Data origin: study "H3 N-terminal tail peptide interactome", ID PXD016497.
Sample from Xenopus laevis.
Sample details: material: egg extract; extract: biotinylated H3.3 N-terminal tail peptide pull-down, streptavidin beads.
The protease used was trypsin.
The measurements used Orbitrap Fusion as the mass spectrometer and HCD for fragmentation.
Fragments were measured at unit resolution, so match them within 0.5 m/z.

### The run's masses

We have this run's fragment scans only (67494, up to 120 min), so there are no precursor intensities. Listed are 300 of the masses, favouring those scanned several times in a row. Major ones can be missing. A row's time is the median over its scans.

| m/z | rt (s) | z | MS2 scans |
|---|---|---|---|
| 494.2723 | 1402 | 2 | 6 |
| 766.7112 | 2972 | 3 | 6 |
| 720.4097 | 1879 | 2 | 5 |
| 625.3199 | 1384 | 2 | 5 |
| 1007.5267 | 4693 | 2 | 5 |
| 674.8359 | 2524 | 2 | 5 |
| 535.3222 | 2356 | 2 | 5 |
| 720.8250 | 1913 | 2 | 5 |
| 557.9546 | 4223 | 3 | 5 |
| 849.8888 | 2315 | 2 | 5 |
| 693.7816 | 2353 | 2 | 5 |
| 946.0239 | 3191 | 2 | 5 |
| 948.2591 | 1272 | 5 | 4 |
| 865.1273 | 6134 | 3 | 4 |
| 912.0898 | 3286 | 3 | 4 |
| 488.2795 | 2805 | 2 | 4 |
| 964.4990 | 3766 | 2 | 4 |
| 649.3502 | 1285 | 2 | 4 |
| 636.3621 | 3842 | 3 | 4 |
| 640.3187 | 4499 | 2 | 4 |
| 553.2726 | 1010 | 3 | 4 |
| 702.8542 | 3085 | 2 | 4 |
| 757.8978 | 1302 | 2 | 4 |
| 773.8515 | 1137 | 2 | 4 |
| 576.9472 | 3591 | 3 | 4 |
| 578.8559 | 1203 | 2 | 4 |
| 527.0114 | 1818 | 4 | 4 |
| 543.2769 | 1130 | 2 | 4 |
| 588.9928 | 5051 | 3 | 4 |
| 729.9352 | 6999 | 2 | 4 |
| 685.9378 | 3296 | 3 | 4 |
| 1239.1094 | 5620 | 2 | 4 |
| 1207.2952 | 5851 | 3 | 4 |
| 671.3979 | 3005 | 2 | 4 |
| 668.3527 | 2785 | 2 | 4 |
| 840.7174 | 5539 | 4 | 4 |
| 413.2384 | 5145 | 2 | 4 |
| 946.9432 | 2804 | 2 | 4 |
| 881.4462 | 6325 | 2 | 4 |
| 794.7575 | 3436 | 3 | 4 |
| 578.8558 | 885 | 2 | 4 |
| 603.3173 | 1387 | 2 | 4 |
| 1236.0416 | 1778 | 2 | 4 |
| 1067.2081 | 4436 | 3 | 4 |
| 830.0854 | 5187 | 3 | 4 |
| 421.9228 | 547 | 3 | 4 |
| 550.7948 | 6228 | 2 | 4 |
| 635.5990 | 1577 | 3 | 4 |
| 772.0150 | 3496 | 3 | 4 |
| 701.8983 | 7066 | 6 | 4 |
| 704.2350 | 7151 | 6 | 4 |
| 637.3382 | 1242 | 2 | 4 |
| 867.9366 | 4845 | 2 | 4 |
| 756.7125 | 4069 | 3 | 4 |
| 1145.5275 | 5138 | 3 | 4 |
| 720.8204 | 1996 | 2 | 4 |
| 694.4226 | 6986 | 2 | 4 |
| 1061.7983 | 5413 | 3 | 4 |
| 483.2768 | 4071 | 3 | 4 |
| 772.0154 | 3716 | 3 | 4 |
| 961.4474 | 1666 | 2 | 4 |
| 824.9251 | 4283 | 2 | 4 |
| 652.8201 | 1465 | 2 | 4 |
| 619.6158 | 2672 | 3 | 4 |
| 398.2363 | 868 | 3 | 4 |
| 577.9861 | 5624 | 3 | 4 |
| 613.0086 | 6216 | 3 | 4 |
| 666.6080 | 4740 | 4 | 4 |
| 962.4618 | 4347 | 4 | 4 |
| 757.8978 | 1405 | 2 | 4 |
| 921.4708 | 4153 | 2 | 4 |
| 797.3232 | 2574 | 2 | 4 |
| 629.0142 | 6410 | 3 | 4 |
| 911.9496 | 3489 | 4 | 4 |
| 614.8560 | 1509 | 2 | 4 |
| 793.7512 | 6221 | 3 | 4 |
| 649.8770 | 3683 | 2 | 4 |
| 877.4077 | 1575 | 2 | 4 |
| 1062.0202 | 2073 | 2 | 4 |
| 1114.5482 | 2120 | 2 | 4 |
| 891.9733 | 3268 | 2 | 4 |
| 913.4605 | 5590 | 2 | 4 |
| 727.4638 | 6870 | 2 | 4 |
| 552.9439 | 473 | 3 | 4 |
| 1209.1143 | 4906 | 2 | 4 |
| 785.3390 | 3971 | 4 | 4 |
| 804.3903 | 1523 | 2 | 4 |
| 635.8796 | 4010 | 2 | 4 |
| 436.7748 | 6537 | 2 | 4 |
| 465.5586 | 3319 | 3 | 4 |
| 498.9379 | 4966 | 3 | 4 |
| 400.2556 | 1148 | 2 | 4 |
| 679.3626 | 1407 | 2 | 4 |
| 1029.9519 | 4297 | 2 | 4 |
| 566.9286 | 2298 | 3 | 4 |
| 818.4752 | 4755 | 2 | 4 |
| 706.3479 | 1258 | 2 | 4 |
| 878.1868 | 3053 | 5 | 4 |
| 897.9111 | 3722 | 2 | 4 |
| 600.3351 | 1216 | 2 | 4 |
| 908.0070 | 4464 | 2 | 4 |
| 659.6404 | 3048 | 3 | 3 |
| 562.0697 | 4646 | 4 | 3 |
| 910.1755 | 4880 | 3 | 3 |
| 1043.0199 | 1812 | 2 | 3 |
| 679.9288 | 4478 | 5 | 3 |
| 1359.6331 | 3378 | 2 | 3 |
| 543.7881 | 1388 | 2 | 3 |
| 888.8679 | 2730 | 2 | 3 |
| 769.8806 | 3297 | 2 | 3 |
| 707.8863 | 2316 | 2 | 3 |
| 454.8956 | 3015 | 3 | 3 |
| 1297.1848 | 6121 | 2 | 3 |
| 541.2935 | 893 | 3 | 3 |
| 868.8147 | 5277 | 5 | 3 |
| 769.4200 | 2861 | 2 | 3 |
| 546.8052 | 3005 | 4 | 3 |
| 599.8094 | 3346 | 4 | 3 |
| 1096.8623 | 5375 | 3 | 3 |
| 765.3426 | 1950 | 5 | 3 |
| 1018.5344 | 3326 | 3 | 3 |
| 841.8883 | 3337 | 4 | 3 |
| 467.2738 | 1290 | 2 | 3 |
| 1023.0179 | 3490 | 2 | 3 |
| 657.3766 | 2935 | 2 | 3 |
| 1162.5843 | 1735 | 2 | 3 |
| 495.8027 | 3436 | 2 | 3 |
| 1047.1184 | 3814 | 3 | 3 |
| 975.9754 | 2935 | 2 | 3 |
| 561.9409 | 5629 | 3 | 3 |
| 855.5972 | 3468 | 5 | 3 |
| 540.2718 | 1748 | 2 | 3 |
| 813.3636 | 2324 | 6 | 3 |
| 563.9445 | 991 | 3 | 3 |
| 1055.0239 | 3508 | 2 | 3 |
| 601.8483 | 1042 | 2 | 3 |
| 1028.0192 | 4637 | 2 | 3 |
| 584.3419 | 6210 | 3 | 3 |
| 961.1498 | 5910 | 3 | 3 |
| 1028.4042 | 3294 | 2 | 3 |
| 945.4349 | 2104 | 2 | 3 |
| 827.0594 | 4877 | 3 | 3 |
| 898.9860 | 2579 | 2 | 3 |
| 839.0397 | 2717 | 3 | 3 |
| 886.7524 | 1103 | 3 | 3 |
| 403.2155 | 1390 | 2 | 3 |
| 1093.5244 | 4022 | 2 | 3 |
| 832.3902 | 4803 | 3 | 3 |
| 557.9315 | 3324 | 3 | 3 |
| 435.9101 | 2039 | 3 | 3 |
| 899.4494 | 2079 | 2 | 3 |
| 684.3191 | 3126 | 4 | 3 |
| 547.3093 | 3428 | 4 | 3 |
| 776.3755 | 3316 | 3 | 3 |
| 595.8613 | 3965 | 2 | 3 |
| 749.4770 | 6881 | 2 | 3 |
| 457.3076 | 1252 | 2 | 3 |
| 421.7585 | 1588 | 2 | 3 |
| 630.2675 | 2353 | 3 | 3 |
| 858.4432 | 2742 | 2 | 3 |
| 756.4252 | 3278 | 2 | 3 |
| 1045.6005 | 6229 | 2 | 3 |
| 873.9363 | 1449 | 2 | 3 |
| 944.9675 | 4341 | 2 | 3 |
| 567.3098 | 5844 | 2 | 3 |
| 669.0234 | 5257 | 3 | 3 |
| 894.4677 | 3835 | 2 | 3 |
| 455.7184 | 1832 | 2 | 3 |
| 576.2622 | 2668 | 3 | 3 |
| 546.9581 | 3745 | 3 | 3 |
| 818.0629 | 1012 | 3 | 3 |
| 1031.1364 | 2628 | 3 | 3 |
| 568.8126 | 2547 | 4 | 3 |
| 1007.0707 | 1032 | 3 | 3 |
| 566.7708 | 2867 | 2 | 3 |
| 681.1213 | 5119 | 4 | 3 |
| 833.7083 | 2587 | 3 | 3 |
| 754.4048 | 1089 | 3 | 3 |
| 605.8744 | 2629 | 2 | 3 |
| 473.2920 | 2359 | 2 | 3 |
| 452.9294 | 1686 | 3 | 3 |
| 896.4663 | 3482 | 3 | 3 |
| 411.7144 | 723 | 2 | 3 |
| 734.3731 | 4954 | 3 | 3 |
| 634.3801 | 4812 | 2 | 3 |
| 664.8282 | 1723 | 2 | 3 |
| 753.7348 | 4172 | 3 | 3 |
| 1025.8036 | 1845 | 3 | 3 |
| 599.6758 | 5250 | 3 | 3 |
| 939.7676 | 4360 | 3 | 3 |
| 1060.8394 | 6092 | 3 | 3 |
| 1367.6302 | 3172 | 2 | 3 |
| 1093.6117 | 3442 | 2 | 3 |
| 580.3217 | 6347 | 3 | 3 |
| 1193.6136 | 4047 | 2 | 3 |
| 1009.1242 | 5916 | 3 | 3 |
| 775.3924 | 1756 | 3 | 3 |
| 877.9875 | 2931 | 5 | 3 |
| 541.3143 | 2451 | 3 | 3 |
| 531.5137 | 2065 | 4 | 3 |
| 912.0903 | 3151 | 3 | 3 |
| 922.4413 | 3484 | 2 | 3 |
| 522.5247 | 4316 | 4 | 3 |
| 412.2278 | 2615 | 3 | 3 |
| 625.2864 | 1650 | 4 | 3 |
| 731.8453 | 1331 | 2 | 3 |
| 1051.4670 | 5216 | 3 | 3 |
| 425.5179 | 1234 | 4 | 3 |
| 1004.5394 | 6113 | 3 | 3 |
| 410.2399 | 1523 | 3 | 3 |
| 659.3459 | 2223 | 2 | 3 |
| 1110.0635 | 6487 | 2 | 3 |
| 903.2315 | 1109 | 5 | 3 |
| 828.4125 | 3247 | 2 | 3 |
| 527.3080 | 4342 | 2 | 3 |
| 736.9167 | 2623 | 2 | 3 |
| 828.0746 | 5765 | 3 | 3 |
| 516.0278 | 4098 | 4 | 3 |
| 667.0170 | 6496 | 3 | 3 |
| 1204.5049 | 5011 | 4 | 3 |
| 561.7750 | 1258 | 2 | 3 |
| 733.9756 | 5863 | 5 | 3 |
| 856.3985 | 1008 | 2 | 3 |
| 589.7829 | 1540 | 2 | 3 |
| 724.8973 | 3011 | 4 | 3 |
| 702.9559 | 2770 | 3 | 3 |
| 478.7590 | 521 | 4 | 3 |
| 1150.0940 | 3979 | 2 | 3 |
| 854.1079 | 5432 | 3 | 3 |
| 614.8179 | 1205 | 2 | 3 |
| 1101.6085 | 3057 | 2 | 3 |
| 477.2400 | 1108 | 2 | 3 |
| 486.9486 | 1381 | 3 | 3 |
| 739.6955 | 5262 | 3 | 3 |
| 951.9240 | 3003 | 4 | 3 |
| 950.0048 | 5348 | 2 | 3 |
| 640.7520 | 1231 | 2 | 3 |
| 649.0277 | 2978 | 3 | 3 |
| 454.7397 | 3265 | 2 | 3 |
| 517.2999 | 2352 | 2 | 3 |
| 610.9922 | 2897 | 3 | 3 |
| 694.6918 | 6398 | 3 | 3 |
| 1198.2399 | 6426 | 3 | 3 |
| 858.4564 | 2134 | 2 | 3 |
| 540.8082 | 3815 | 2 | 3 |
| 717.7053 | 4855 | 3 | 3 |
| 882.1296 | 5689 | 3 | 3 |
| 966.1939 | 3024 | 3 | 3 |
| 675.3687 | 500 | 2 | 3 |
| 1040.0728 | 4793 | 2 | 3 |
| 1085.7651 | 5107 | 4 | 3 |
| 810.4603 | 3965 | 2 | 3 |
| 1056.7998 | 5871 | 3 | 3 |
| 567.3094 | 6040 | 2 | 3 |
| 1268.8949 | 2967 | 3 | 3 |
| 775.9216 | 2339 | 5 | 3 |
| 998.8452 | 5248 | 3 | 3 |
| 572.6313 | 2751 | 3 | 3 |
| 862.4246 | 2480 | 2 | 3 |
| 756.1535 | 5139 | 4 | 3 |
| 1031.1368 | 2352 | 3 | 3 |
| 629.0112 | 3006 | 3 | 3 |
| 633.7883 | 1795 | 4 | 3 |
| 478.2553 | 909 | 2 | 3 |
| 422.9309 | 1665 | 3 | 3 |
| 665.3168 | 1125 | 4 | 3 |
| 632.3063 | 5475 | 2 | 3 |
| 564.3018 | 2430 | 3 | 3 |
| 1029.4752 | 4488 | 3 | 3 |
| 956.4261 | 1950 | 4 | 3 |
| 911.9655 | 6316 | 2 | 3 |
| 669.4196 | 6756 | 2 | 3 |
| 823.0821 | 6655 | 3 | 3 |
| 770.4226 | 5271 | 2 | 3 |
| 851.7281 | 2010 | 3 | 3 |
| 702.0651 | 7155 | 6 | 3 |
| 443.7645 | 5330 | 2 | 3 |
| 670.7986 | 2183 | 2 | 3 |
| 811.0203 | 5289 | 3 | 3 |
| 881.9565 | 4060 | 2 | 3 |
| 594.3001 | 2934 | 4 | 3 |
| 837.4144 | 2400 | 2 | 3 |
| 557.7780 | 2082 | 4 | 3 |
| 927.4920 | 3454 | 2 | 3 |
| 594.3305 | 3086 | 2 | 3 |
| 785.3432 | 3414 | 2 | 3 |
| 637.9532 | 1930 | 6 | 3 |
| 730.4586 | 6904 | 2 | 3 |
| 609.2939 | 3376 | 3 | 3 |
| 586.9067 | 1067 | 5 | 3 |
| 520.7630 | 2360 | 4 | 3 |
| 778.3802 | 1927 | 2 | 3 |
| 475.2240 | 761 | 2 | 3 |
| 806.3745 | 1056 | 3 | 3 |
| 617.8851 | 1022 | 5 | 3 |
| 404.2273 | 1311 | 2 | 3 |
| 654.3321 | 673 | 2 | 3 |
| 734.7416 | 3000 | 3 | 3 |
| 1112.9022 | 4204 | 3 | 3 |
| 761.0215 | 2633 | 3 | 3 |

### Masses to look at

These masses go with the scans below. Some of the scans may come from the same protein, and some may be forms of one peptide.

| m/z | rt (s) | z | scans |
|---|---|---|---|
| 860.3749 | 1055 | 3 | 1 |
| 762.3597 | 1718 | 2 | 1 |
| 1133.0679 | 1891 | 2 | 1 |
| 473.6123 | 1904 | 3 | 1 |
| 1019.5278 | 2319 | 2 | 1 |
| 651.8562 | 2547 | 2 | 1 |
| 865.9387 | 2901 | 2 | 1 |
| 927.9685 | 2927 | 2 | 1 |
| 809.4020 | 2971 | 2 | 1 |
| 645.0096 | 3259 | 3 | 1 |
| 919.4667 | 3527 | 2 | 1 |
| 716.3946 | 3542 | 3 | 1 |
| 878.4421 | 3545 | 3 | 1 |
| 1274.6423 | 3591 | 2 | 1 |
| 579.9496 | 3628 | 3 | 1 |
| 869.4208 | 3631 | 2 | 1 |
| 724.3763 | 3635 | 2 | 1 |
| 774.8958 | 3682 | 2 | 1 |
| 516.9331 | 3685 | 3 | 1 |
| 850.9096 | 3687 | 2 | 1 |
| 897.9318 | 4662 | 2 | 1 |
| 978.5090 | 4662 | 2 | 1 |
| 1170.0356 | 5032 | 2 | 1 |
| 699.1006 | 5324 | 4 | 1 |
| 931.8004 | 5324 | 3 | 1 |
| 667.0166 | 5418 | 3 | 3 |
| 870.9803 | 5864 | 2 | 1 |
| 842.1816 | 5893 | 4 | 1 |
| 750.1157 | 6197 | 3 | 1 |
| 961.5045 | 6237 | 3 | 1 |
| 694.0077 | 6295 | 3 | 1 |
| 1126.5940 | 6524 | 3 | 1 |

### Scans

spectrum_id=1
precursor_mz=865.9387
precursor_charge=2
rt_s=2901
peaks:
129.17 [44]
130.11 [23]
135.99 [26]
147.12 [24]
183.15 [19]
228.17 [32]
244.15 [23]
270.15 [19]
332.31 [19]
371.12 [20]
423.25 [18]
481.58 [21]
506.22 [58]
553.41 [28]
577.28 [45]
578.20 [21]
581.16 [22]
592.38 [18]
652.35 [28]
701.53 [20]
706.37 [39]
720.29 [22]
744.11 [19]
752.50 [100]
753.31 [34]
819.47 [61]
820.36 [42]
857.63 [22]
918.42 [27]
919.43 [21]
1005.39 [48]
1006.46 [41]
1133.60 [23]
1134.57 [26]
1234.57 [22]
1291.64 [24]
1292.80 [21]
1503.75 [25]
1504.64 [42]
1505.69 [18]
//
Best candidate: INPDGTQSVIEAPYAR (secure, 99%)
Source protein: Canopy FGF signaling regulator 2 S homeolog precursor (cnpy2.S, Q6GPD6)
Annotation: 506.22 = y4, 577.28 = y5, 706.37 = y6, 819.47 = y7, 918.42 = y8, 1005.39 = y9, 1133.60 = y10, 1234.57 = y11, 1291.64 = y12, 1503.75 = y14, 752.50 = y14(2+), 228.17 = b2, 423.25 = b4-17, 581.16 = b6-17, 135.99 = Y immonium, 578.20 = y5 iso1, 1292.80 = y12 iso1

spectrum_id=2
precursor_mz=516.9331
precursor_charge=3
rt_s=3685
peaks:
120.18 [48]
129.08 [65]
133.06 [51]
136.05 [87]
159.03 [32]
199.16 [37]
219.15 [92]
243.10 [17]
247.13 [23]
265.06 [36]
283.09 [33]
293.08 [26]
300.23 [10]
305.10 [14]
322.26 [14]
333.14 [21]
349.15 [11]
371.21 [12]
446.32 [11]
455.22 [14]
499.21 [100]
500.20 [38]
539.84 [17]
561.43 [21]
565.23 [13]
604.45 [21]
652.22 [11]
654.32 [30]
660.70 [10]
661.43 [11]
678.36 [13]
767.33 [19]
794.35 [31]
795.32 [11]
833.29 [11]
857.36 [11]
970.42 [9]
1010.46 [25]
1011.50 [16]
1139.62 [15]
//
Best candidate: VFYENEIHALWK (secure, 99%)
Source protein: XlZPA protein (xlZPA, Q32N43)
Annotation: 333.14 = y2, 446.32 = y3, 654.32 = y5, 767.33 = y6, 1010.46 = y8, 1139.62 = y9, 652.22 = y10(2+), 247.13 = b2, 129.08 = y1-18, 499.21 = y4-18, 561.43 = y9-18(2+), 219.15 = a2, 120.18 = F immonium, 136.05 = Y immonium, 159.03 = W immonium, 500.20 = y4-18 iso1, 1011.50 = y8 iso1

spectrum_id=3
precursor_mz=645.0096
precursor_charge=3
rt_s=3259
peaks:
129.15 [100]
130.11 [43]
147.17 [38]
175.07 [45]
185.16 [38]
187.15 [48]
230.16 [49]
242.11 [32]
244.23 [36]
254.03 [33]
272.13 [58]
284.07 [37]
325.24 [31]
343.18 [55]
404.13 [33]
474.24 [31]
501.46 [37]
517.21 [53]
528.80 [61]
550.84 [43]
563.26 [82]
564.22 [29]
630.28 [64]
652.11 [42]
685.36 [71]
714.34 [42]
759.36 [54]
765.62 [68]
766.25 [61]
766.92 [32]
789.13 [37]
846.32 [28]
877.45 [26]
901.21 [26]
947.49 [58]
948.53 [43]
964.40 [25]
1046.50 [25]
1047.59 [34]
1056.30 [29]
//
Best candidate: HLLQAPVDDGQEILQTR (probable, 90%)
Source protein: Protein transport protein SEC23 (LOC108700309, A0A1L8F457)
Annotation: 175.07 = y1, 404.13 = y3, 517.21 = y4, 630.28 = y5, 563.26 = b5, 1046.50 = b10, 652.11 = b12(2+), 765.62 = b14(2+), 474.24 = b4-18, 759.36 = y6 or b7, 564.22 = b5 iso1

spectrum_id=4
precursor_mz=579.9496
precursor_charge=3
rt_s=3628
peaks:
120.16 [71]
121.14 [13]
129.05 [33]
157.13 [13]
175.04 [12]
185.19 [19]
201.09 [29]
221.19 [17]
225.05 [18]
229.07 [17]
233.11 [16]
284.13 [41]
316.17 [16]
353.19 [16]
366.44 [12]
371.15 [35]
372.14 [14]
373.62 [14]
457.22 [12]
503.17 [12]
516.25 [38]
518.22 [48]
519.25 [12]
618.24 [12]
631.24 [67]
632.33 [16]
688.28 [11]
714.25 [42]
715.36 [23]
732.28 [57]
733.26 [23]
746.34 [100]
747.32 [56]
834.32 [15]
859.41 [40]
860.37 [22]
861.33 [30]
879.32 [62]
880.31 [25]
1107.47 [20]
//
Best candidate: KEEEDTFLDLFSHK (secure, 99%)
Source protein: a variant or close relative of KH domain-containing, RNA-binding, signal transduction-associated protein 1 (XELAEV_18015216mg, A0A974HVR4)
Annotation: 284.13 = y2, 371.15 = y3, 518.22 = y4, 746.34 = y6, 373.62 = y6(2+), 859.41 = y7, 516.25 = b4, 732.28 = b6, 879.32 = b7, 129.05 = y1-18, 353.19 = y3-18, 714.25 = b6-18, 861.33 = b7-18, 316.17 = b5(2+) or y5(2+), 631.24 = b5 or y5, 1107.47 = b9 or y9, 120.16 = F immonium, 519.25 = y4 iso1, 715.36 = b6-18 iso1, 733.26 = b6 iso1, 747.32 = y6 iso1, 860.37 = y7 iso1, 880.31 = b7 iso1

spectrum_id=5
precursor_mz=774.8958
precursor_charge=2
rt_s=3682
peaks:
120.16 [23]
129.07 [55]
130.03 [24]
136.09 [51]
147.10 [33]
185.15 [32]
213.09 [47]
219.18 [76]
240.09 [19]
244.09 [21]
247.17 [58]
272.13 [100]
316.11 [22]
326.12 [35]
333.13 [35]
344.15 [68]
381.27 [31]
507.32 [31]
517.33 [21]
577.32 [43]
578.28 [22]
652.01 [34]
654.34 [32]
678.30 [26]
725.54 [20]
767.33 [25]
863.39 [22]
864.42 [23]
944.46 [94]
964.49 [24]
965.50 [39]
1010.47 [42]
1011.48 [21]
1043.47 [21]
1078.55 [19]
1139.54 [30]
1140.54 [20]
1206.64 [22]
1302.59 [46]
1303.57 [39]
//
Same neutral mass as scan 2, in a different charge state and at about the same time. Recurring here: that scan's b2, y2, y5, y6, y8, y9 and y10(2+).
Best candidate: VFYENEIHALWK (secure, 99%)
Source protein: XlZPA protein (xlZPA, Q32N43)
Annotation: 147.10 = y1, 333.13 = y2, 517.33 = y4, 654.34 = y5, 767.33 = y6, 1010.47 = y8, 1139.54 = y9, 1302.59 = y10, 652.01 = y10(2+), 725.54 = y11(2+), 247.17 = b2, 129.07 = y1-18, 316.11 = y2-17, 219.18 = a2, 120.16 = F immonium, 136.09 = Y immonium, 1011.48 = y8 iso1, 1140.54 = y9 iso1, 1303.57 = y10 iso1

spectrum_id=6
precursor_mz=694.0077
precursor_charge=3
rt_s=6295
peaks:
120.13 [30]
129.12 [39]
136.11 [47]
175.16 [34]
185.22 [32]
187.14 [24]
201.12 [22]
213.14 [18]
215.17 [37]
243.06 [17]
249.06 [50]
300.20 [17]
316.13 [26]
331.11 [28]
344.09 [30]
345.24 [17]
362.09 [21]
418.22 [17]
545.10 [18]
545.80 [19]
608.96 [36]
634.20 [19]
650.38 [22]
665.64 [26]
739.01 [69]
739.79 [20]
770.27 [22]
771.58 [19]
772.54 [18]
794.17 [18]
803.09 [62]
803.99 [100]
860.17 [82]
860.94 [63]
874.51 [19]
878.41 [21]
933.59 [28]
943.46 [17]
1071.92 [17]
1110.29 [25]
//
Best candidate: (+42.01)-ATFLEFIQQNEDRDGVR (secure, 99%)
Source protein: Protein transport protein SEC23 (LOC108700309, A0A1L8F457)
Annotation: 175.16 = y1, 331.11 = y3, 545.10 = y9(2+), 608.96 = y10(2+), 665.64 = y11(2+), 739.01 = y12(2+), 803.09 = y13(2+), 860.17 = y14(2+), 933.59 = y15(2+), 215.17 = b2, 362.09 = b3, 943.46 = y8-17, 344.09 = b3-18, 187.14 = a2, 120.13 = F immonium

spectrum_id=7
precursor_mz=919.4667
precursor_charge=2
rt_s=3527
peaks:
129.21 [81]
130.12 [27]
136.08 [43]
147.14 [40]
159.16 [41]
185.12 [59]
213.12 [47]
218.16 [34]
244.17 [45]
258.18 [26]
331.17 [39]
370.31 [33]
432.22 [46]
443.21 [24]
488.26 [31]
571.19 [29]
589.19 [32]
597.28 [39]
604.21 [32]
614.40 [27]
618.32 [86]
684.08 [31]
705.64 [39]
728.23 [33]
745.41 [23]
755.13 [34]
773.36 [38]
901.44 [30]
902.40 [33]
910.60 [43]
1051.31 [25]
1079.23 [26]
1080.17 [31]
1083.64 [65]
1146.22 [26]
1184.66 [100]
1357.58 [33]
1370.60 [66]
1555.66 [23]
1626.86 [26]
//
Best candidate: no reliable match

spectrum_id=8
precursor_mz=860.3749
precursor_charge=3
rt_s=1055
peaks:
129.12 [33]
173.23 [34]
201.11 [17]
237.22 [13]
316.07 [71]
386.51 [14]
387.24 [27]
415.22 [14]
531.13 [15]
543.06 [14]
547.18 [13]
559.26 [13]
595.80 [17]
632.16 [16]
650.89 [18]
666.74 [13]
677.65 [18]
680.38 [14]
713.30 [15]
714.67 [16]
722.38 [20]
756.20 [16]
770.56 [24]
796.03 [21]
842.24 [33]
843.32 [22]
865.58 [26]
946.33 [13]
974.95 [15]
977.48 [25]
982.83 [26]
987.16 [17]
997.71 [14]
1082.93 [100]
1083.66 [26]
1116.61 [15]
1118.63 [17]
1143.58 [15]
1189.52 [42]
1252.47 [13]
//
Best candidate: SLDVPESESDDSEPDESETKQQK (probable, 90%)
Source protein: Ovochymase-2 (XELAEV_18016746mg, A0A974DA94)
Annotation: 977.48 = y8, 1189.52 = y10, 1082.93 = y19(2+), 722.38 = y19(3+), 201.11 = b2, 316.07 = b3, 415.22 = b4, 129.12 = y1-18, 650.89 = y11-18(2+), 173.23 = a2

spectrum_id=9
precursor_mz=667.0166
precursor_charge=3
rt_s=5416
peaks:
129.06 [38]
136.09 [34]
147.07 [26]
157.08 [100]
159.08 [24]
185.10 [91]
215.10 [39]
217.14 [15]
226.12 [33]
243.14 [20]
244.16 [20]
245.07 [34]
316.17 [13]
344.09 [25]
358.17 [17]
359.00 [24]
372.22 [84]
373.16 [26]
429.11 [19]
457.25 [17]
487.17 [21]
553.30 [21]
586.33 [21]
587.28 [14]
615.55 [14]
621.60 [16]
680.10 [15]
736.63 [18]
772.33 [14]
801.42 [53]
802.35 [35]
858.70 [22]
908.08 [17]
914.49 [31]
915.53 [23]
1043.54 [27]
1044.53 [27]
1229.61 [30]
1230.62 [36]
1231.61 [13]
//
Best candidate: ALVDELEWEISQVDPKK (secure, 99%)
Source protein: Canopy FGF signaling regulator 2 S homeolog precursor (cnpy2.S, Q6GPD6)
Annotation: 147.07 = y1, 372.22 = y3, 487.17 = y4, 586.33 = y5, 358.17 = y6(2+), 801.42 = y7, 914.49 = y8, 1043.54 = y9, 1229.61 = y10, 615.55 = y10(2+), 680.10 = y11(2+), 736.63 = y12(2+), 858.70 = y14(2+), 908.08 = y15(2+), 185.10 = b2, 129.06 = y1-18, 157.08 = a2, 159.08 = W immonium, 373.16 = y3 iso1, 802.35 = y7 iso1, 915.53 = y8 iso1

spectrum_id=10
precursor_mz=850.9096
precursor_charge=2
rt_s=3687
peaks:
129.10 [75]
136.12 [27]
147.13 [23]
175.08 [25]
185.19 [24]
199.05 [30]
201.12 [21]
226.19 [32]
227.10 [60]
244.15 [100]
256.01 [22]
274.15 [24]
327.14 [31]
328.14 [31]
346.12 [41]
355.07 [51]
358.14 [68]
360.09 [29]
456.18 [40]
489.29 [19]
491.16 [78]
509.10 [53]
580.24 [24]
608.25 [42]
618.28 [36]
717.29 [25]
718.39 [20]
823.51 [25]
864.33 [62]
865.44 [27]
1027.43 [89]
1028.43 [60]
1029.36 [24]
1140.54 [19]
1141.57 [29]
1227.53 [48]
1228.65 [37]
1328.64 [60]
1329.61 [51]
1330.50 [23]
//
Best candidate: ESGVTSLYFVEEGQR (secure, 99%)
Source protein: tRNA (uracil(54)-C(5))-methyltransferase (trmt2a.L, A0A8J0V8V8)
Annotation: 175.08 = y1, 360.09 = y3, 489.29 = y4, 618.28 = y5, 717.29 = y6, 864.33 = y7, 1027.43 = y8, 1140.54 = y9, 1227.53 = y10, 1328.64 = y11, 274.15 = b3, 199.05 = b2-18, 256.01 = b3-18, 355.07 = b4-18, 456.18 = b5-18, 136.12 = Y immonium, 865.44 = y7 iso1, 1028.43 = y8 iso1, 1228.65 = y10 iso1, 1329.61 = y11 iso1

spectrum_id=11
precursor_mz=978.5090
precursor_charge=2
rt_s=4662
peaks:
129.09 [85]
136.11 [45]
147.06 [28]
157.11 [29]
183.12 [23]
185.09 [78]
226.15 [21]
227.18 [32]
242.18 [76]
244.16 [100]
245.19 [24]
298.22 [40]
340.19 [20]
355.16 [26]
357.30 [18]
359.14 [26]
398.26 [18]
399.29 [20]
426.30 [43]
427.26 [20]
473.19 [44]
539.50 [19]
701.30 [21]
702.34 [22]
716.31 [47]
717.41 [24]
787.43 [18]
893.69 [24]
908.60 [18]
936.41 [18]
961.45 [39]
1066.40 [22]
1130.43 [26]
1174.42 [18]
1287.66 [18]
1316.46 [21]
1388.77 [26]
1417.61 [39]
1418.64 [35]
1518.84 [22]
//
Best candidate: AIIQITDANDNAPIFDPK (secure, 99%)
Source protein: EP-cadherin (P33148)
Annotation: 147.06 = y1, 244.16 = y2, 359.14 = y3, 716.31 = y6, 787.43 = y7, 1130.43 = y10, 1316.46 = y12, 1417.61 = y13, 185.09 = b2, 298.22 = b3, 426.30 = b4, 539.50 = b5, 129.09 = y1-18, 226.15 = y2-18, 157.11 = a2, 398.26 = a4, 717.41 = y6 iso1, 1418.64 = y13 iso1

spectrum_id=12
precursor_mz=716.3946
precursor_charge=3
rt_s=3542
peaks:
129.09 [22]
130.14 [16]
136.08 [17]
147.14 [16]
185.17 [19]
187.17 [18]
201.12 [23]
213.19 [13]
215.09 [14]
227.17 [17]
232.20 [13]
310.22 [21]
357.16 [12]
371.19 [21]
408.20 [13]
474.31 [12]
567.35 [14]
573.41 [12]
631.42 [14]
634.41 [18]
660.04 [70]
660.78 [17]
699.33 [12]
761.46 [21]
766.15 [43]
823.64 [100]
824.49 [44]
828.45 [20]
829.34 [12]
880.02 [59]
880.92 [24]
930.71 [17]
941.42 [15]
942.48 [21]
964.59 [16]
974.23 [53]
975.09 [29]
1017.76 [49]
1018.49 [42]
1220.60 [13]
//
Best candidate: ISSTIDVIGQTTTITRVEGR (secure, 99%)
Source protein: Pre-mRNA 3'-end-processing factor FIP1 (fip1l1.S, A0A8J1LRH3)
Annotation: 232.20 = y2, 567.35 = y10(2+), 631.42 = y11(2+), 660.04 = y12(2+), 766.15 = y14(2+), 823.64 = y15(2+), 880.02 = y16(2+), 930.71 = y17(2+), 974.23 = y18(2+), 1017.76 = y19(2+), 201.12 = b2, 215.09 = y2-17, 371.19 = b4-18, 474.31 = a5, 699.33 = y6-18 or b7-17

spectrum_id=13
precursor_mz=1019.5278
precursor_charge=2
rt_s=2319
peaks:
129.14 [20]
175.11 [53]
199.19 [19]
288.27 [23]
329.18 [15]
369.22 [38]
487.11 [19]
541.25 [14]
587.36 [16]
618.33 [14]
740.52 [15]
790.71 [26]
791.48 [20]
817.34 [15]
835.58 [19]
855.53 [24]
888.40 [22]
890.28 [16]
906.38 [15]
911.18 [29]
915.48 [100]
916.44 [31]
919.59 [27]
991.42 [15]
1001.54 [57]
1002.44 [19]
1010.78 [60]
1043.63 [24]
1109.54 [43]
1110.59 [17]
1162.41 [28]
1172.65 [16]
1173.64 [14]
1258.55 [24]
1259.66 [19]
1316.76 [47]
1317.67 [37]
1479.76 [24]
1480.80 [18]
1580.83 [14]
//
Best candidate: SLQETYGSEKPSLTSAALR (secure, 99%)
Source protein: NADP-dependent oxidoreductase domain-containing protein (XELAEV_18036416mg, A0A974CHC7)
Annotation: 175.11 = y1, 288.27 = y2, 618.33 = y6, 915.48 = y9, 1043.63 = y10, 1172.65 = y11, 1259.66 = y12, 1316.76 = y13, 1479.76 = y14, 740.52 = y14(2+), 1580.83 = y15, 855.53 = y16(2+), 919.59 = y17(2+), 329.18 = b3, 541.25 = b5-18, 1010.78 = precursor-18(2+), 916.44 = y9 iso1, 1173.64 = y11 iso1, 1317.67 = y13 iso1, 1480.80 = y14 iso1

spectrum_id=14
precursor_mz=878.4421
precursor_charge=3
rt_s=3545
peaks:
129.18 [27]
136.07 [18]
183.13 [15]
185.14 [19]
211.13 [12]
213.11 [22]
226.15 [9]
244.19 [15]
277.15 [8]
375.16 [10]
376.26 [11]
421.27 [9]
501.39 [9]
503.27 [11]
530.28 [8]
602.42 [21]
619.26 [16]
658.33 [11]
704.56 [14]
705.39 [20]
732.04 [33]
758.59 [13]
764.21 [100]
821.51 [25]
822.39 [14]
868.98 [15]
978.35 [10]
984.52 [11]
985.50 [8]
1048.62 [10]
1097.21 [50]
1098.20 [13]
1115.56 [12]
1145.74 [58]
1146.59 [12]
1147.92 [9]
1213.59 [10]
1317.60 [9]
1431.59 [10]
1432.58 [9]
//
Best candidate: VLMPPGGGSSFSFGVGEAQAQQPTRK (probable, 90%)
Source protein: Jupiter microtubule associated homolog 1 isoform X1 (jpt1.S, A0A8J0TZT2)
Annotation: 501.39 = y4, 1213.59 = y11, 1048.62 = y21(2+), 1097.21 = y22(2+), 732.04 = y22(3+), 1145.74 = y23(2+), 764.21 = y23(3+), 213.11 = b2, 1115.56 = b23(2+), 129.18 = y1-18, 185.14 = a2

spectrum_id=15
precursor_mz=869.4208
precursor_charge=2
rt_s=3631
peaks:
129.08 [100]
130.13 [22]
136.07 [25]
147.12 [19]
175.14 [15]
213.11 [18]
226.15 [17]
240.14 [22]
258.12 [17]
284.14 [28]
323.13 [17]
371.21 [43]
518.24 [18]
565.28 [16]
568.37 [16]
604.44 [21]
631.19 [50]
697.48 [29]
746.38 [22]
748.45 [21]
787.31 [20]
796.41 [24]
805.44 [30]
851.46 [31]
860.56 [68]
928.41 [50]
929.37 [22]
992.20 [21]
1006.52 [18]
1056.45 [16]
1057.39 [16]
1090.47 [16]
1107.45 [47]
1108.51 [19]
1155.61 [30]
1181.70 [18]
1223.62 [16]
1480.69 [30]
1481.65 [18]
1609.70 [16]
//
Same neutral mass as scan 4, at another charge and at about the same time. The peaks in common include scan 4's y2, y3, y4 and y6.
Best candidate: KEEEDTFLDLFSHK (secure, 99%)
Source protein: a variant or close relative of KH domain-containing, RNA-binding, signal transduction-associated protein 1 (XELAEV_18015216mg, A0A974HVR4)
Annotation: 147.12 = y1, 284.14 = y2, 371.21 = y3, 518.24 = y4, 746.38 = y6, 1006.52 = y8, 1480.69 = y12, 1609.70 = y13, 805.44 = y13(2+), 258.12 = b2, 631.19 = b5, 129.08 = y1-18, 240.14 = b2-18, 1090.47 = b9-17, 796.41 = b13(2+) or y13-18(2+), 1107.45 = b9 or y9, 860.56 = precursor-18(2+), 1481.65 = y12 iso1

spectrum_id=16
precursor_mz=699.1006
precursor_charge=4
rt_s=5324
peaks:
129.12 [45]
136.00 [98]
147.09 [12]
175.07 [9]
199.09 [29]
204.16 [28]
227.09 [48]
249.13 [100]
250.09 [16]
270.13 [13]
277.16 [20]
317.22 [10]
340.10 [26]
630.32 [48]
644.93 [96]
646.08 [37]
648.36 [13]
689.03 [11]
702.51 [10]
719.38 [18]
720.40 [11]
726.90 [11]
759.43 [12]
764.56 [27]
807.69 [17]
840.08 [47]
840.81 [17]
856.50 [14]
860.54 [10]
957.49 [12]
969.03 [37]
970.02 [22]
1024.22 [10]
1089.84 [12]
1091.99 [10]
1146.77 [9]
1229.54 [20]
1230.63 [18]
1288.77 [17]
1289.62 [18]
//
Best candidate: YLPELMAEKDSLDPSFTHAMSLLGK (secure, 99%)
Source protein: KH domain-containing, RNA-binding, signal transduction-associated protein 1 (XELAEV_18015216mg, A0A974HVR4)
Annotation: 147.09 = y1, 204.16 = y2, 317.22 = y3, 648.36 = y6, 856.50 = y8, 957.49 = y9, 1288.77 = y12, 644.93 = y12(2+), 702.51 = y13(2+), 1024.22 = y19(2+), 1089.84 = y20(2+), 726.90 = y20(3+), 764.56 = y21(3+), 807.69 = y22(3+), 840.08 = y23(3+), 277.16 = b2, 129.12 = y1-18, 249.13 = a2, 630.32 = b11-18(2+) or y6-18, 719.38 = y7 or a6, 136.00 = Y immonium

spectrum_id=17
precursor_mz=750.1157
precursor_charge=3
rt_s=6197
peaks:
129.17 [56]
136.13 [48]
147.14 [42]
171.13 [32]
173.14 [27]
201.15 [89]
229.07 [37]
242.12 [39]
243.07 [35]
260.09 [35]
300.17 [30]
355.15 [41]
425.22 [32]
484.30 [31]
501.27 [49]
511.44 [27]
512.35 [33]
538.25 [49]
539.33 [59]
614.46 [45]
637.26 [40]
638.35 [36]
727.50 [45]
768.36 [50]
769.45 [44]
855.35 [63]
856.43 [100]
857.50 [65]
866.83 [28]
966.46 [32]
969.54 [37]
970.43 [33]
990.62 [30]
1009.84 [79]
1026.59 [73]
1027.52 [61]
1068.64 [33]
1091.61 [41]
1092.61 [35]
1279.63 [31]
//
Best candidate: LGVGGKPGALGDSLGLEILQIIK (secure, 99%)
Source protein: Signal recognition particle subunit SRP68 (srp68.S, A0A974BTV9)
Annotation: 147.14 = y1, 260.09 = y2, 501.27 = y4, 614.46 = y5, 727.50 = y6, 856.43 = y7, 969.54 = y8, 1026.59 = y9, 171.13 = b2, 512.35 = b6, 511.44 = b12(2+), 1279.63 = b15, 355.15 = y3-18, 242.12 = a3 or y2-18, 857.50 = y7 iso1, 1027.52 = y9 iso1

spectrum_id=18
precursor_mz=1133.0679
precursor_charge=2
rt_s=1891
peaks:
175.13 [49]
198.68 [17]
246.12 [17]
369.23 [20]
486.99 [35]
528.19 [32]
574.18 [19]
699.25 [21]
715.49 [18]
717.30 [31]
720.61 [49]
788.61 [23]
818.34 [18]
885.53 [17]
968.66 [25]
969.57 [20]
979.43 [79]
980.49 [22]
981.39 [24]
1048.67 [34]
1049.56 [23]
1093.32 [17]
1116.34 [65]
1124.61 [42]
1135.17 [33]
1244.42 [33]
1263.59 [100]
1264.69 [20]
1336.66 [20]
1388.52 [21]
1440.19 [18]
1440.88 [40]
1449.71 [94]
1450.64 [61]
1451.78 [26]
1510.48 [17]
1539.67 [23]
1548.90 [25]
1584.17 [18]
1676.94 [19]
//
Best candidate: TPSTTTQVSVSQSTANTSIQAR (probable, 90%)
Source protein: activating transcription factor 7-interacting protein 1 (atf7ip.L, A0A1L8GNC0)
Annotation: 175.13 = y1, 246.12 = y2, 574.18 = y5, 1048.67 = y10, 1263.59 = y12, 1449.71 = y14, 1548.90 = y15, 1676.94 = y16, 717.30 = b7, 981.39 = y19-18(2+), 369.23 = b4-18, 699.25 = b7-18, 885.53 = b9-18, 1049.56 = y10 iso1, 1264.69 = y12 iso1, 1450.64 = y14 iso1

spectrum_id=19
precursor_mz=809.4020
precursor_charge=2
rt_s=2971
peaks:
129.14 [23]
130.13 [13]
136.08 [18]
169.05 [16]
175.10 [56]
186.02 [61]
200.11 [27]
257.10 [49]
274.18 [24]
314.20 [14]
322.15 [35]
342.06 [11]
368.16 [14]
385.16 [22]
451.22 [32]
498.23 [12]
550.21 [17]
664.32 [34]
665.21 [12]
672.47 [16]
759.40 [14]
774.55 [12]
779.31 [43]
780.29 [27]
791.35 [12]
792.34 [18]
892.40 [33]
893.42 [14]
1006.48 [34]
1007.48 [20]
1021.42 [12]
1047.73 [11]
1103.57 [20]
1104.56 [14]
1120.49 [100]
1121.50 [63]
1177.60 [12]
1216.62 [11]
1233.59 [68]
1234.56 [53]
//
Best candidate: ANAQLNNLDNVEFR (secure, 99%)
Source protein: tRNA (uracil(54)-C(5))-methyltransferase (trmt2a.L, A0A8J0V8V8)
Annotation: 175.10 = y1, 322.15 = y2, 451.22 = y3, 550.21 = y4, 664.32 = y5, 779.31 = y6, 892.40 = y7, 1006.48 = y8, 1120.49 = y9, 1233.59 = y10, 186.02 = b2, 257.10 = b3, 385.16 = b4, 498.23 = b5, 1103.57 = y9-17, 1216.62 = y10-17, 672.47 = y11-18(2+), 169.05 = b2-17, 368.16 = b4-17, 665.21 = y5 iso1, 780.29 = y6 iso1, 893.42 = y7 iso1, 1007.48 = y8 iso1, 1104.56 = y9-17 iso1, 1121.50 = y9 iso1, 1234.56 = y10 iso1

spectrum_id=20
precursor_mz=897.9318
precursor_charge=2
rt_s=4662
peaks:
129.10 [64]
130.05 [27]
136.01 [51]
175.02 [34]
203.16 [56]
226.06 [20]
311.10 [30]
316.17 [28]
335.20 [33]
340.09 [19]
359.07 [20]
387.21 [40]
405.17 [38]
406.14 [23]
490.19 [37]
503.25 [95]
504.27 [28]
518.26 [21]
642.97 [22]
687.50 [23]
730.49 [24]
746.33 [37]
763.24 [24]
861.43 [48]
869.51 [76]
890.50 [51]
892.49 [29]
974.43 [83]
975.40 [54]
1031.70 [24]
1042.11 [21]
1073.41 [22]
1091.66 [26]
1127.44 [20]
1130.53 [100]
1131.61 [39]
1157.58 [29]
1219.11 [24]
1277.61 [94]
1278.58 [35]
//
Best candidate: MASDIFGVLDNEPASTK (secure, 99%)
Source protein: Jupiter microtubule associated homolog 1 isoform X1 (jpt1.S, A0A8J0TZT2)
Annotation: 335.20 = y3, 503.25 = y5, 746.33 = y7, 861.43 = y8, 974.43 = y9, 1073.41 = y10, 1130.53 = y11, 1277.61 = y12, 203.16 = b2, 405.17 = b4, 518.26 = b5, 129.10 = y1-18, 175.02 = a2, 490.19 = a5, 504.27 = y5 iso1, 975.40 = y9 iso1, 1131.61 = y11 iso1, 1278.58 = y12 iso1

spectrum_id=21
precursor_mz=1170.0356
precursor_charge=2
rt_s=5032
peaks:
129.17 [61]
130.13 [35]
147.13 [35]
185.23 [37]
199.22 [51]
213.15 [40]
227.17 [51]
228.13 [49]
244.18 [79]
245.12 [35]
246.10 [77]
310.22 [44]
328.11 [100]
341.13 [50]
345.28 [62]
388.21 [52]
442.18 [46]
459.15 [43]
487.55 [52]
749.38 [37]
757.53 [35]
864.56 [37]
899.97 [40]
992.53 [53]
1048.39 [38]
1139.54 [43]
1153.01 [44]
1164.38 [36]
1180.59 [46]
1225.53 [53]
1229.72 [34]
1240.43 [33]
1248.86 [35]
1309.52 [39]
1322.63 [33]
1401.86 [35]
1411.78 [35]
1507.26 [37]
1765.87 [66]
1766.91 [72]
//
Best candidate: NMVQADQEQDTSGWFDVLQK (probable, 90%)
Source protein: Huntingtin (htt.L, A0A8J1MRE8)
Annotation: 147.13 = y1, 388.21 = y3, 749.38 = y6, 992.53 = y8, 1180.59 = y10, 246.10 = b2, 345.28 = b3, 129.17 = y1-18, 328.11 = b3-17

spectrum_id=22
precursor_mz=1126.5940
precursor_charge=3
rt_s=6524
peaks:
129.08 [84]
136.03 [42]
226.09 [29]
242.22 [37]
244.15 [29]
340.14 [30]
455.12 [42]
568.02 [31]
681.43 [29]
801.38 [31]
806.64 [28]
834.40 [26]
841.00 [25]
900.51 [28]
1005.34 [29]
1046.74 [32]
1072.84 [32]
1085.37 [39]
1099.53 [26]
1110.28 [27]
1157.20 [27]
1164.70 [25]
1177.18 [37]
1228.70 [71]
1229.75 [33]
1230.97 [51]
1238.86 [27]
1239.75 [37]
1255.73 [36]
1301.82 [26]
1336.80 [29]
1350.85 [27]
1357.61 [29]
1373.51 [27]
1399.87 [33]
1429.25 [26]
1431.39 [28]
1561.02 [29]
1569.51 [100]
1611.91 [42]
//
Best candidate: IQPLEDIISTVWKENPNATEAQVQSLALNR (probable, 90%)
Source protein: DNA helicase (XELAEV_18038687mg, A0A974C6N1)
Annotation: 801.38 = y7, 900.51 = y8, 1099.53 = y10, 1228.70 = y11, 1611.91 = y15, 806.64 = y15(2+), 1085.37 = y19(2+), 242.22 = b2, 1239.75 = b22(2+), 1229.75 = y11 iso1

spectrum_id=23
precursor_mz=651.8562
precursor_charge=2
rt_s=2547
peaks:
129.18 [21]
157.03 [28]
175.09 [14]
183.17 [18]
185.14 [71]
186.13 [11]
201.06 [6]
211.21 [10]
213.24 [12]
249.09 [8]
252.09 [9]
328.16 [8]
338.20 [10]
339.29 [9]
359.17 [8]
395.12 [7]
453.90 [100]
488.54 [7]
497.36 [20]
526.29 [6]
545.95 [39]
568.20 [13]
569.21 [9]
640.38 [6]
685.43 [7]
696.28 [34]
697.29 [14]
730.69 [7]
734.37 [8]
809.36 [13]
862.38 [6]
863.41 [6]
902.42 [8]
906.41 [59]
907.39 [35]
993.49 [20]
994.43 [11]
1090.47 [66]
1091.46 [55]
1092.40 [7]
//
Best candidate: VIPSPIQTEYR (secure, 99%)
Source protein: tRNA (uracil(54)-C(5))-methyltransferase (trmt2a.L, A0A8J0V8V8)
Annotation: 175.09 = y1, 338.20 = y2, 568.20 = y4, 696.28 = y5, 809.36 = y6, 906.41 = y7, 453.90 = y7(2+), 993.49 = y8, 497.36 = y8(2+), 1090.47 = y9, 545.95 = y9(2+), 213.24 = b2, 157.03 = y1-18, 185.14 = a2, 697.29 = y5 iso1, 907.39 = y7 iso1, 994.43 = y8 iso1, 1091.46 = y9 iso1

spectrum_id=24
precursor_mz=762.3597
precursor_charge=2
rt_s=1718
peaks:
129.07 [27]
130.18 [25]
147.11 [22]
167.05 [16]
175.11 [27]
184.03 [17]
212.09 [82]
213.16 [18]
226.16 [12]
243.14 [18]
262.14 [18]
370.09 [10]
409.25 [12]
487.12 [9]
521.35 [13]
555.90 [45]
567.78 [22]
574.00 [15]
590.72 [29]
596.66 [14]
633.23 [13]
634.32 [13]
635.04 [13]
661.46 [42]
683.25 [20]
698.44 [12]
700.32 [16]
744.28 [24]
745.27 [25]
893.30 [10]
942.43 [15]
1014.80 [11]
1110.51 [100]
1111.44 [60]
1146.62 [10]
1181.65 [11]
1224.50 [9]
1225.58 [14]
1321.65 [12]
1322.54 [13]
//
Best candidate: TTPNPANQYQFDK (secure, 99%)
Source protein: THO complex subunit 5 homolog A (thoc5-a, Q6DFL5)
Annotation: 147.11 = y1, 262.14 = y2, 409.25 = y3, 700.32 = y5, 942.43 = y7, 1110.51 = y9, 555.90 = y9(2+), 1224.50 = y10, 1321.65 = y11, 661.46 = y11(2+), 129.07 = y1-18, 683.25 = y5-17, 175.11 = a2, 1111.44 = y9 iso1

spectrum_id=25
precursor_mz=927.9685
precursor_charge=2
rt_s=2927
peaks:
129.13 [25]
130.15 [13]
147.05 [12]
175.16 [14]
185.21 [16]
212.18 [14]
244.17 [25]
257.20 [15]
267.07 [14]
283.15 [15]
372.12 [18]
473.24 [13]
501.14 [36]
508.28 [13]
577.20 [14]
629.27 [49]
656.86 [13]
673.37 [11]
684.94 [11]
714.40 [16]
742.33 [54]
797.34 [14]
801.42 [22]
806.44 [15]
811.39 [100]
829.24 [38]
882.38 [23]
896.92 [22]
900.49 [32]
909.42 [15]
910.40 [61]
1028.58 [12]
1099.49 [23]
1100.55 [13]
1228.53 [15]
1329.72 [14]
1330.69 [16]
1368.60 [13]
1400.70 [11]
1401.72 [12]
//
Against scan 22, this peptide measures about 1522.84 Da lighter. The peaks in common include that scan's y7, y8, y10, y11 and y15(2+).
Best candidate: ENPNATEAQVQSLALNR (secure, 99%)
Source protein: DNA helicase (XELAEV_18038687mg, A0A974C6N1)
Annotation: 175.16 = y1, 473.24 = y4, 673.37 = y6, 801.42 = y7, 900.49 = y8, 1028.58 = y9, 1099.49 = y10, 1228.53 = y11, 1329.72 = y12, 1400.70 = y13, 806.44 = y15(2+), 244.17 = b2, 508.28 = b5-18, 1100.55 = y10 iso1, 1401.72 = y13 iso1

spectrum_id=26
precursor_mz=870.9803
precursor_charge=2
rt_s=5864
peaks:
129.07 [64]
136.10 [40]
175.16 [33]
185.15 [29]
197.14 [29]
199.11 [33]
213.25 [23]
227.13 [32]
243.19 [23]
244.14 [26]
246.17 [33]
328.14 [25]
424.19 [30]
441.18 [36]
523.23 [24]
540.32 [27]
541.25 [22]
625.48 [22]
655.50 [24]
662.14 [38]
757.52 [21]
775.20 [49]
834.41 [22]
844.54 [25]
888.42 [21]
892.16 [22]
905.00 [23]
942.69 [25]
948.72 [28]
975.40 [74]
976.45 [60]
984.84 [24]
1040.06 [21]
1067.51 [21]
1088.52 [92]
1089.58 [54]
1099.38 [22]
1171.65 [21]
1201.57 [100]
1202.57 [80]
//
Best candidate: VLNNVIISLLGDEDAR (secure, 99%)
Source protein: Huntingtin (htt.L, A0A8J1MRE8)
Annotation: 175.16 = y1, 246.17 = y2, 662.14 = y6, 775.20 = y7, 888.42 = y8, 975.40 = y9, 1088.52 = y10, 1201.57 = y11, 213.25 = b2, 441.18 = b4, 540.32 = b5, 424.19 = b4-17, 523.23 = b5-17, 948.72 = b9-18, 185.15 = a2, 625.48 = a6, 1089.58 = y10 iso1, 1202.57 = y11 iso1

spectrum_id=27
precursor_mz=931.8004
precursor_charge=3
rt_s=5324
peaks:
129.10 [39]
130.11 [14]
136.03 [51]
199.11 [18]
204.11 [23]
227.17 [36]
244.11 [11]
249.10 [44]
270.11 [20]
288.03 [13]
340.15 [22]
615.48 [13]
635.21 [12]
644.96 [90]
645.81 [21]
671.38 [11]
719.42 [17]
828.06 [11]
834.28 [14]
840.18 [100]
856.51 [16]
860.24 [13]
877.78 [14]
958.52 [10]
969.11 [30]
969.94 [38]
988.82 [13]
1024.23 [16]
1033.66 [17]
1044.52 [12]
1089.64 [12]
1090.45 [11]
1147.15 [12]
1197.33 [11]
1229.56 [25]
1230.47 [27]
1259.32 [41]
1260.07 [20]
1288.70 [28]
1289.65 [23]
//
The same neutral mass as scan 16, at another charge and at about the same time. The peaks in common include scan 16's y2, y8, y12, y12(2+), y19(2+), y20(2+) and y23(3+).
Best candidate: YLPELMAEKDSLDPSFTHAMSLLGK (probable, 90%)
Source protein: KH domain-containing, RNA-binding, signal transduction-associated protein 1 (XELAEV_18015216mg, A0A974HVR4)
Annotation: 204.11 = y2, 719.42 = y7, 856.51 = y8, 1288.70 = y12, 644.96 = y12(2+), 860.24 = y16(2+), 988.82 = y18(2+), 1024.23 = y19(2+), 1089.64 = y20(2+), 1259.32 = y23(2+), 840.18 = y23(3+), 969.94 = b17(2+), 129.10 = y1-18, 249.10 = a2, 136.03 = Y immonium, 1289.65 = y12 iso1

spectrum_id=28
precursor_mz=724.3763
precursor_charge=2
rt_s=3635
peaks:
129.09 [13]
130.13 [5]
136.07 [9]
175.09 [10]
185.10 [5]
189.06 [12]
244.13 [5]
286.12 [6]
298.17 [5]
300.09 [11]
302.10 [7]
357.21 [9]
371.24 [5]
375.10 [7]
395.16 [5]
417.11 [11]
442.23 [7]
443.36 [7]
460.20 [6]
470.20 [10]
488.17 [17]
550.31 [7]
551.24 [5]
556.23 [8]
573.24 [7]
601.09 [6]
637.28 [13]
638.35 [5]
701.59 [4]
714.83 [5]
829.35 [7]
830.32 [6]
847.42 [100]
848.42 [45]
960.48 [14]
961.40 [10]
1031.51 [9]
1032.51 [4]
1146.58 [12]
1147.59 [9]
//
Best candidate: MGLDALPISSTTNK (secure, 99%)
Source protein: Pre-mRNA 3'-end-processing factor FIP1 (fip1l1.S, A0A8J1LRH3)
Annotation: 550.31 = y5, 637.28 = y6, 847.42 = y8, 960.48 = y9, 1031.51 = y10, 1146.58 = y11, 189.06 = b2, 302.10 = b3, 417.11 = b4, 488.17 = b5, 129.09 = y1-18, 244.13 = y2-17, 829.35 = y8-18, 470.20 = b5-18, 460.20 = a5, 573.24 = a6, 638.35 = y6 iso1, 848.42 = y8 iso1, 961.40 = y9 iso1, 1032.51 = y10 iso1, 1147.59 = y11 iso1

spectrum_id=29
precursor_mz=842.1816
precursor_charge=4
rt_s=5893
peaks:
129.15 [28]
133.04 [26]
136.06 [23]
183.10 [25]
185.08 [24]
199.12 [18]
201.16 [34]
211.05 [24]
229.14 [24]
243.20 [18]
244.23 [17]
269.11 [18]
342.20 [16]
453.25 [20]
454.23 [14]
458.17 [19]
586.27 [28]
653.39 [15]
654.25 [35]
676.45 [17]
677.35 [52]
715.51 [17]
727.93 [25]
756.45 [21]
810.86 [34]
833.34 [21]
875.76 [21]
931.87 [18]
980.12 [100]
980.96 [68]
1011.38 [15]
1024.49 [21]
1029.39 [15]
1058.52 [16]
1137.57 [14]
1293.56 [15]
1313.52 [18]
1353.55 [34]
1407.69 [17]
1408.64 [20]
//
Best candidate: GKGVDLDAPGNINGVPLLEVDLDSFEDKPWR (probable, 90%)
Source protein: Pre-mRNA 3'-end-processing factor FIP1 (fip1l1.S, A0A8J1LRH3)
Annotation: 458.17 = y3, 586.27 = y4, 931.87 = y15(2+), 243.20 = b3, 342.20 = b4, 229.14 = b5(2+), 756.45 = b8, 1024.49 = b11, 1137.57 = b12, 980.12 = y16(2+) or b20(2+), 1407.69 = y11 or b15

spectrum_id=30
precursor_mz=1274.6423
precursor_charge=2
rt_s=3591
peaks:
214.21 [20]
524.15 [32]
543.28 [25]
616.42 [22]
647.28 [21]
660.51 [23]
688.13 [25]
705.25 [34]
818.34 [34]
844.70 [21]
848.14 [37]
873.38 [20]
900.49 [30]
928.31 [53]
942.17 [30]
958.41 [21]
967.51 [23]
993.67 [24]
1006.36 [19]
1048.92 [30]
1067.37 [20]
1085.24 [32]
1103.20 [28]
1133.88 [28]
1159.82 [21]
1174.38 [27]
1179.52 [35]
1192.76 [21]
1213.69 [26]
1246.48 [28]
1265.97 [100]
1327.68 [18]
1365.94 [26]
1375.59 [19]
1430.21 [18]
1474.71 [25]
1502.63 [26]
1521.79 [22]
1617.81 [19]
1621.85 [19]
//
Best candidate: YSLQAAAILDSSDKPDEVSPSQVK (probable, 90%)
Source protein: Signal recognition particle subunit SRP68 (srp68.S, A0A974BTV9)
Annotation: 873.38 = y8, 1085.24 = y10, 1213.69 = y11, 1502.63 = y14, 1617.81 = y15, 958.41 = y18(2+), 993.67 = y19(2+), 705.25 = b7, 818.34 = b8, 1067.37 = y10-18, 616.42 = b6-18, 688.13 = b7-17, 1265.97 = precursor-18(2+)

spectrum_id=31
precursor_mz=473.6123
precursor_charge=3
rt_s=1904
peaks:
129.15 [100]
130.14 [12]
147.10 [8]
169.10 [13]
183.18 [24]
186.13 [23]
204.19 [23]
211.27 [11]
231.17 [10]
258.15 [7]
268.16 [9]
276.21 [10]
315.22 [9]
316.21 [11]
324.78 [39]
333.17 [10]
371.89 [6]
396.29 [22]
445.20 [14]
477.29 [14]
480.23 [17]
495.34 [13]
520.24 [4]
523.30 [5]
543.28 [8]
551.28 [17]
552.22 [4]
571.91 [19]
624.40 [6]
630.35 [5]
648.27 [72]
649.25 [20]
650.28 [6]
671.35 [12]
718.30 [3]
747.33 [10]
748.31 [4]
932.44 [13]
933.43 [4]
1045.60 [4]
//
Best candidate: KFPLGKVPAFEGK picked at isotope +1 (probable, 90%)
Source protein: Elongation factor 1-gamma-A (eef1g-a, P26642)
Annotation: 147.10 = y1, 204.19 = y2, 333.17 = y3, 480.23 = y4, 551.28 = y5, 648.27 = y6, 324.78 = y6(2+), 747.33 = y7, 932.44 = y9, 1045.60 = y10, 523.30 = y10(2+), 571.91 = y11(2+), 276.21 = b2, 671.35 = b6, 129.15 = y1-18, 186.13 = y2-18, 315.22 = y3-18, 630.35 = y6-18, 258.15 = b2-18, 543.28 = b5 or b10(2+), 552.22 = y5 iso1, 649.25 = y6 iso1, 748.31 = y7 iso1, 933.43 = y9 iso1

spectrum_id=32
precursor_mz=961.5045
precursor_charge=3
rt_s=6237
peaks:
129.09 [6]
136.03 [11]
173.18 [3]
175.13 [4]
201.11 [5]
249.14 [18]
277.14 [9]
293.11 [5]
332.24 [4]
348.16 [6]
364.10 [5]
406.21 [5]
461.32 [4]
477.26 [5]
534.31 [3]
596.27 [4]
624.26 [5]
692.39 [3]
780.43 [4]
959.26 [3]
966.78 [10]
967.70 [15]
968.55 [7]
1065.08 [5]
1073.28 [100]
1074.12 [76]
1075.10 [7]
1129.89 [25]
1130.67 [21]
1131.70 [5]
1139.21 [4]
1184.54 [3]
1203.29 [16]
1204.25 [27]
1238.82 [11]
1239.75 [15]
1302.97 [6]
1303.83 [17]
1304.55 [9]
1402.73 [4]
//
Best candidate: LYEAFLPDNFIRPQTDQAVEVFIR picked at isotope +1 (probable, 90%)
Source protein: LOC733260 protein (LOC733260, Q4V7N9)
Annotation: 175.13 = y1, 534.31 = y4, 332.24 = y5(2+), 1402.73 = y12, 966.78 = y16(2+), 1073.28 = y18(2+), 1129.89 = y19(2+), 1203.29 = y20(2+), 1238.82 = y21(2+), 277.14 = b2, 406.21 = b3, 477.26 = b4, 624.26 = b5, 249.14 = a2, 596.27 = a5, 136.03 = Y immonium

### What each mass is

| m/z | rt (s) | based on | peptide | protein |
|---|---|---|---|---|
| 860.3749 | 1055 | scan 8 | SLDVPESESDDSEPDESETKQQK | Ovochymase-2 (A0A974DA94) |
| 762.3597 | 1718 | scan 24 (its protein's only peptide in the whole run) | TTPNPANQYQFDK | thoc5-a (rests on one peptide) |
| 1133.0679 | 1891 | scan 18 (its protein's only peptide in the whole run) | TPSTTTQVSVSQSTANTSIQAR | atf7ip.L (rests on one peptide) |
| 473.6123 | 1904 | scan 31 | KFPLGKVPAFEGK picked at isotope +1 | eef1g-a |
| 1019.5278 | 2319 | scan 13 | SLQETYGSEKPSLTSAALR | NADP-dependent oxidoreductase domain-containing protein (A0A974CHC7) |
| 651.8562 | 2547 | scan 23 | VIPSPIQTEYR | trmt2a.L |
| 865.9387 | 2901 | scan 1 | INPDGTQSVIEAPYAR | cnpy2.S |
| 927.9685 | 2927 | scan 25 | ENPNATEAQVQSLALNR | DNA helicase (A0A974C6N1) |
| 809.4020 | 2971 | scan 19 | ANAQLNNLDNVEFR | trmt2a.L |
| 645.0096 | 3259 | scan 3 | HLLQAPVDDGQEILQTR | Protein transport protein SEC23 (A0A1L8F457) |
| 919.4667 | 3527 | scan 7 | unknown | - |
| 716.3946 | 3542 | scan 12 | ISSTIDVIGQTTTITRVEGR | fip1l1.S |
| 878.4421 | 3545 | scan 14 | VLMPPGGGSSFSFGVGEAQAQQPTRK | jpt1.S |
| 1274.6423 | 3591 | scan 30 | YSLQAAAILDSSDKPDEVSPSQVK | srp68.S |
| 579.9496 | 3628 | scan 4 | KEEEDTFLDLFSHK | a variant or close relative of KH domain-containing, RNA-binding, signal transduction-associated protein 1 (A0A974HVR4) |
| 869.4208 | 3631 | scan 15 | KEEEDTFLDLFSHK | a variant or close relative of KH domain-containing, RNA-binding, signal transduction-associated protein 1 (A0A974HVR4) |
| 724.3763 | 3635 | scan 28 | MGLDALPISSTTNK | fip1l1.S |
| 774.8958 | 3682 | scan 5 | VFYENEIHALWK | xlZPA |
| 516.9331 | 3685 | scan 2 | VFYENEIHALWK | xlZPA |
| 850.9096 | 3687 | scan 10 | ESGVTSLYFVEEGQR | trmt2a.L |
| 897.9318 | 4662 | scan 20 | MASDIFGVLDNEPASTK | jpt1.S |
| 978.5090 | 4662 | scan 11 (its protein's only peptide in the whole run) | AIIQITDANDNAPIFDPK | EP-cadherin (P33148) (rests on one peptide) |
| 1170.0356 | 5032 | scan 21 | NMVQADQEQDTSGWFDVLQK | htt.L |
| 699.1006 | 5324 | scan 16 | YLPELMAEKDSLDPSFTHAMSLLGK | KH domain-containing, RNA-binding, signal transduction-associated protein 1 (A0A974HVR4) |
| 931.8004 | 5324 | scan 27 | YLPELMAEKDSLDPSFTHAMSLLGK | KH domain-containing, RNA-binding, signal transduction-associated protein 1 (A0A974HVR4) |
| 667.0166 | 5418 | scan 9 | ALVDELEWEISQVDPKK | cnpy2.S |
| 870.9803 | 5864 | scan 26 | VLNNVIISLLGDEDAR | htt.L |
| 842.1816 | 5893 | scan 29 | GKGVDLDAPGNINGVPLLEVDLDSFEDKPWR | fip1l1.S |
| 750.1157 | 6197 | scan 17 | LGVGGKPGALGDSLGLEILQIIK | srp68.S |
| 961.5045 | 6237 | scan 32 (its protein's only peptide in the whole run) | LYEAFLPDNFIRPQTDQAVEVFIR picked at isotope +1 | LOC733260 protein (Q4V7N9) (rests on one peptide) |
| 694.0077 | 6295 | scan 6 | (+42.01)-ATFLEFIQQNEDRDGVR | Protein transport protein SEC23 (A0A1L8F457) |
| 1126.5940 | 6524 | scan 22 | IQPLEDIISTVWKENPNATEAQVQSLALNR | DNA helicase (A0A974C6N1) |

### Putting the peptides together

- Scans 1 and 9: 2 peptides of Canopy FGF signaling regulator 2 S homeolog precursor (cnpy2.S, Q6GPD6). These scans cover residues 37-53 and 62-77 of its 184 residues.
- Scans 3 and 6: 2 peptides of Protein transport protein SEC23 (LOC108700309, A0A1L8F457). These scans cover residues 2-18 and 683-699 of its 765 residues.
- Scans 4, 15, 16 and 27: 2 peptides of KH domain-containing, RNA-binding, signal transduction-associated protein 1 (XELAEV_18015216mg, A0A974HVR4) or of its close relatives.
- Scans 10, 19 and 23: 3 peptides of tRNA (uracil(54)-C(5))-methyltransferase (trmt2a.L, A0A8J0V8V8). These scans cover residues 254-264, 384-398 and 496-509 of its 632 residues.
- Scans 12, 28 and 29: 3 peptides of Pre-mRNA 3'-end-processing factor FIP1 (fip1l1.S, A0A8J1LRH3). These scans cover residues 158-188, 219-232 and 274-293 of its 621 residues.
- Scans 14 and 20: 2 peptides of Jupiter microtubule associated homolog 1 isoform X1 (jpt1.S, A0A8J0TZT2). These scans cover residues 20-45 and 48-64 of its 161 residues.
- Scans 17 and 30: 2 peptides of Signal recognition particle subunit SRP68 (srp68.S, A0A974BTV9). These scans cover residues 20-42 and 499-522 of its 600 residues.
- Scans 21 and 26: 2 peptides of Huntingtin (htt.L, A0A8J1MRE8). These scans cover residues 873-888 and 1368-1387 of its 3130 residues.
- Scans 22 and 25: 2 peptides of DNA helicase (XELAEV_18038687mg, A0A974C6N1). These scans cover residues 2124-2153 of its 2276 residues.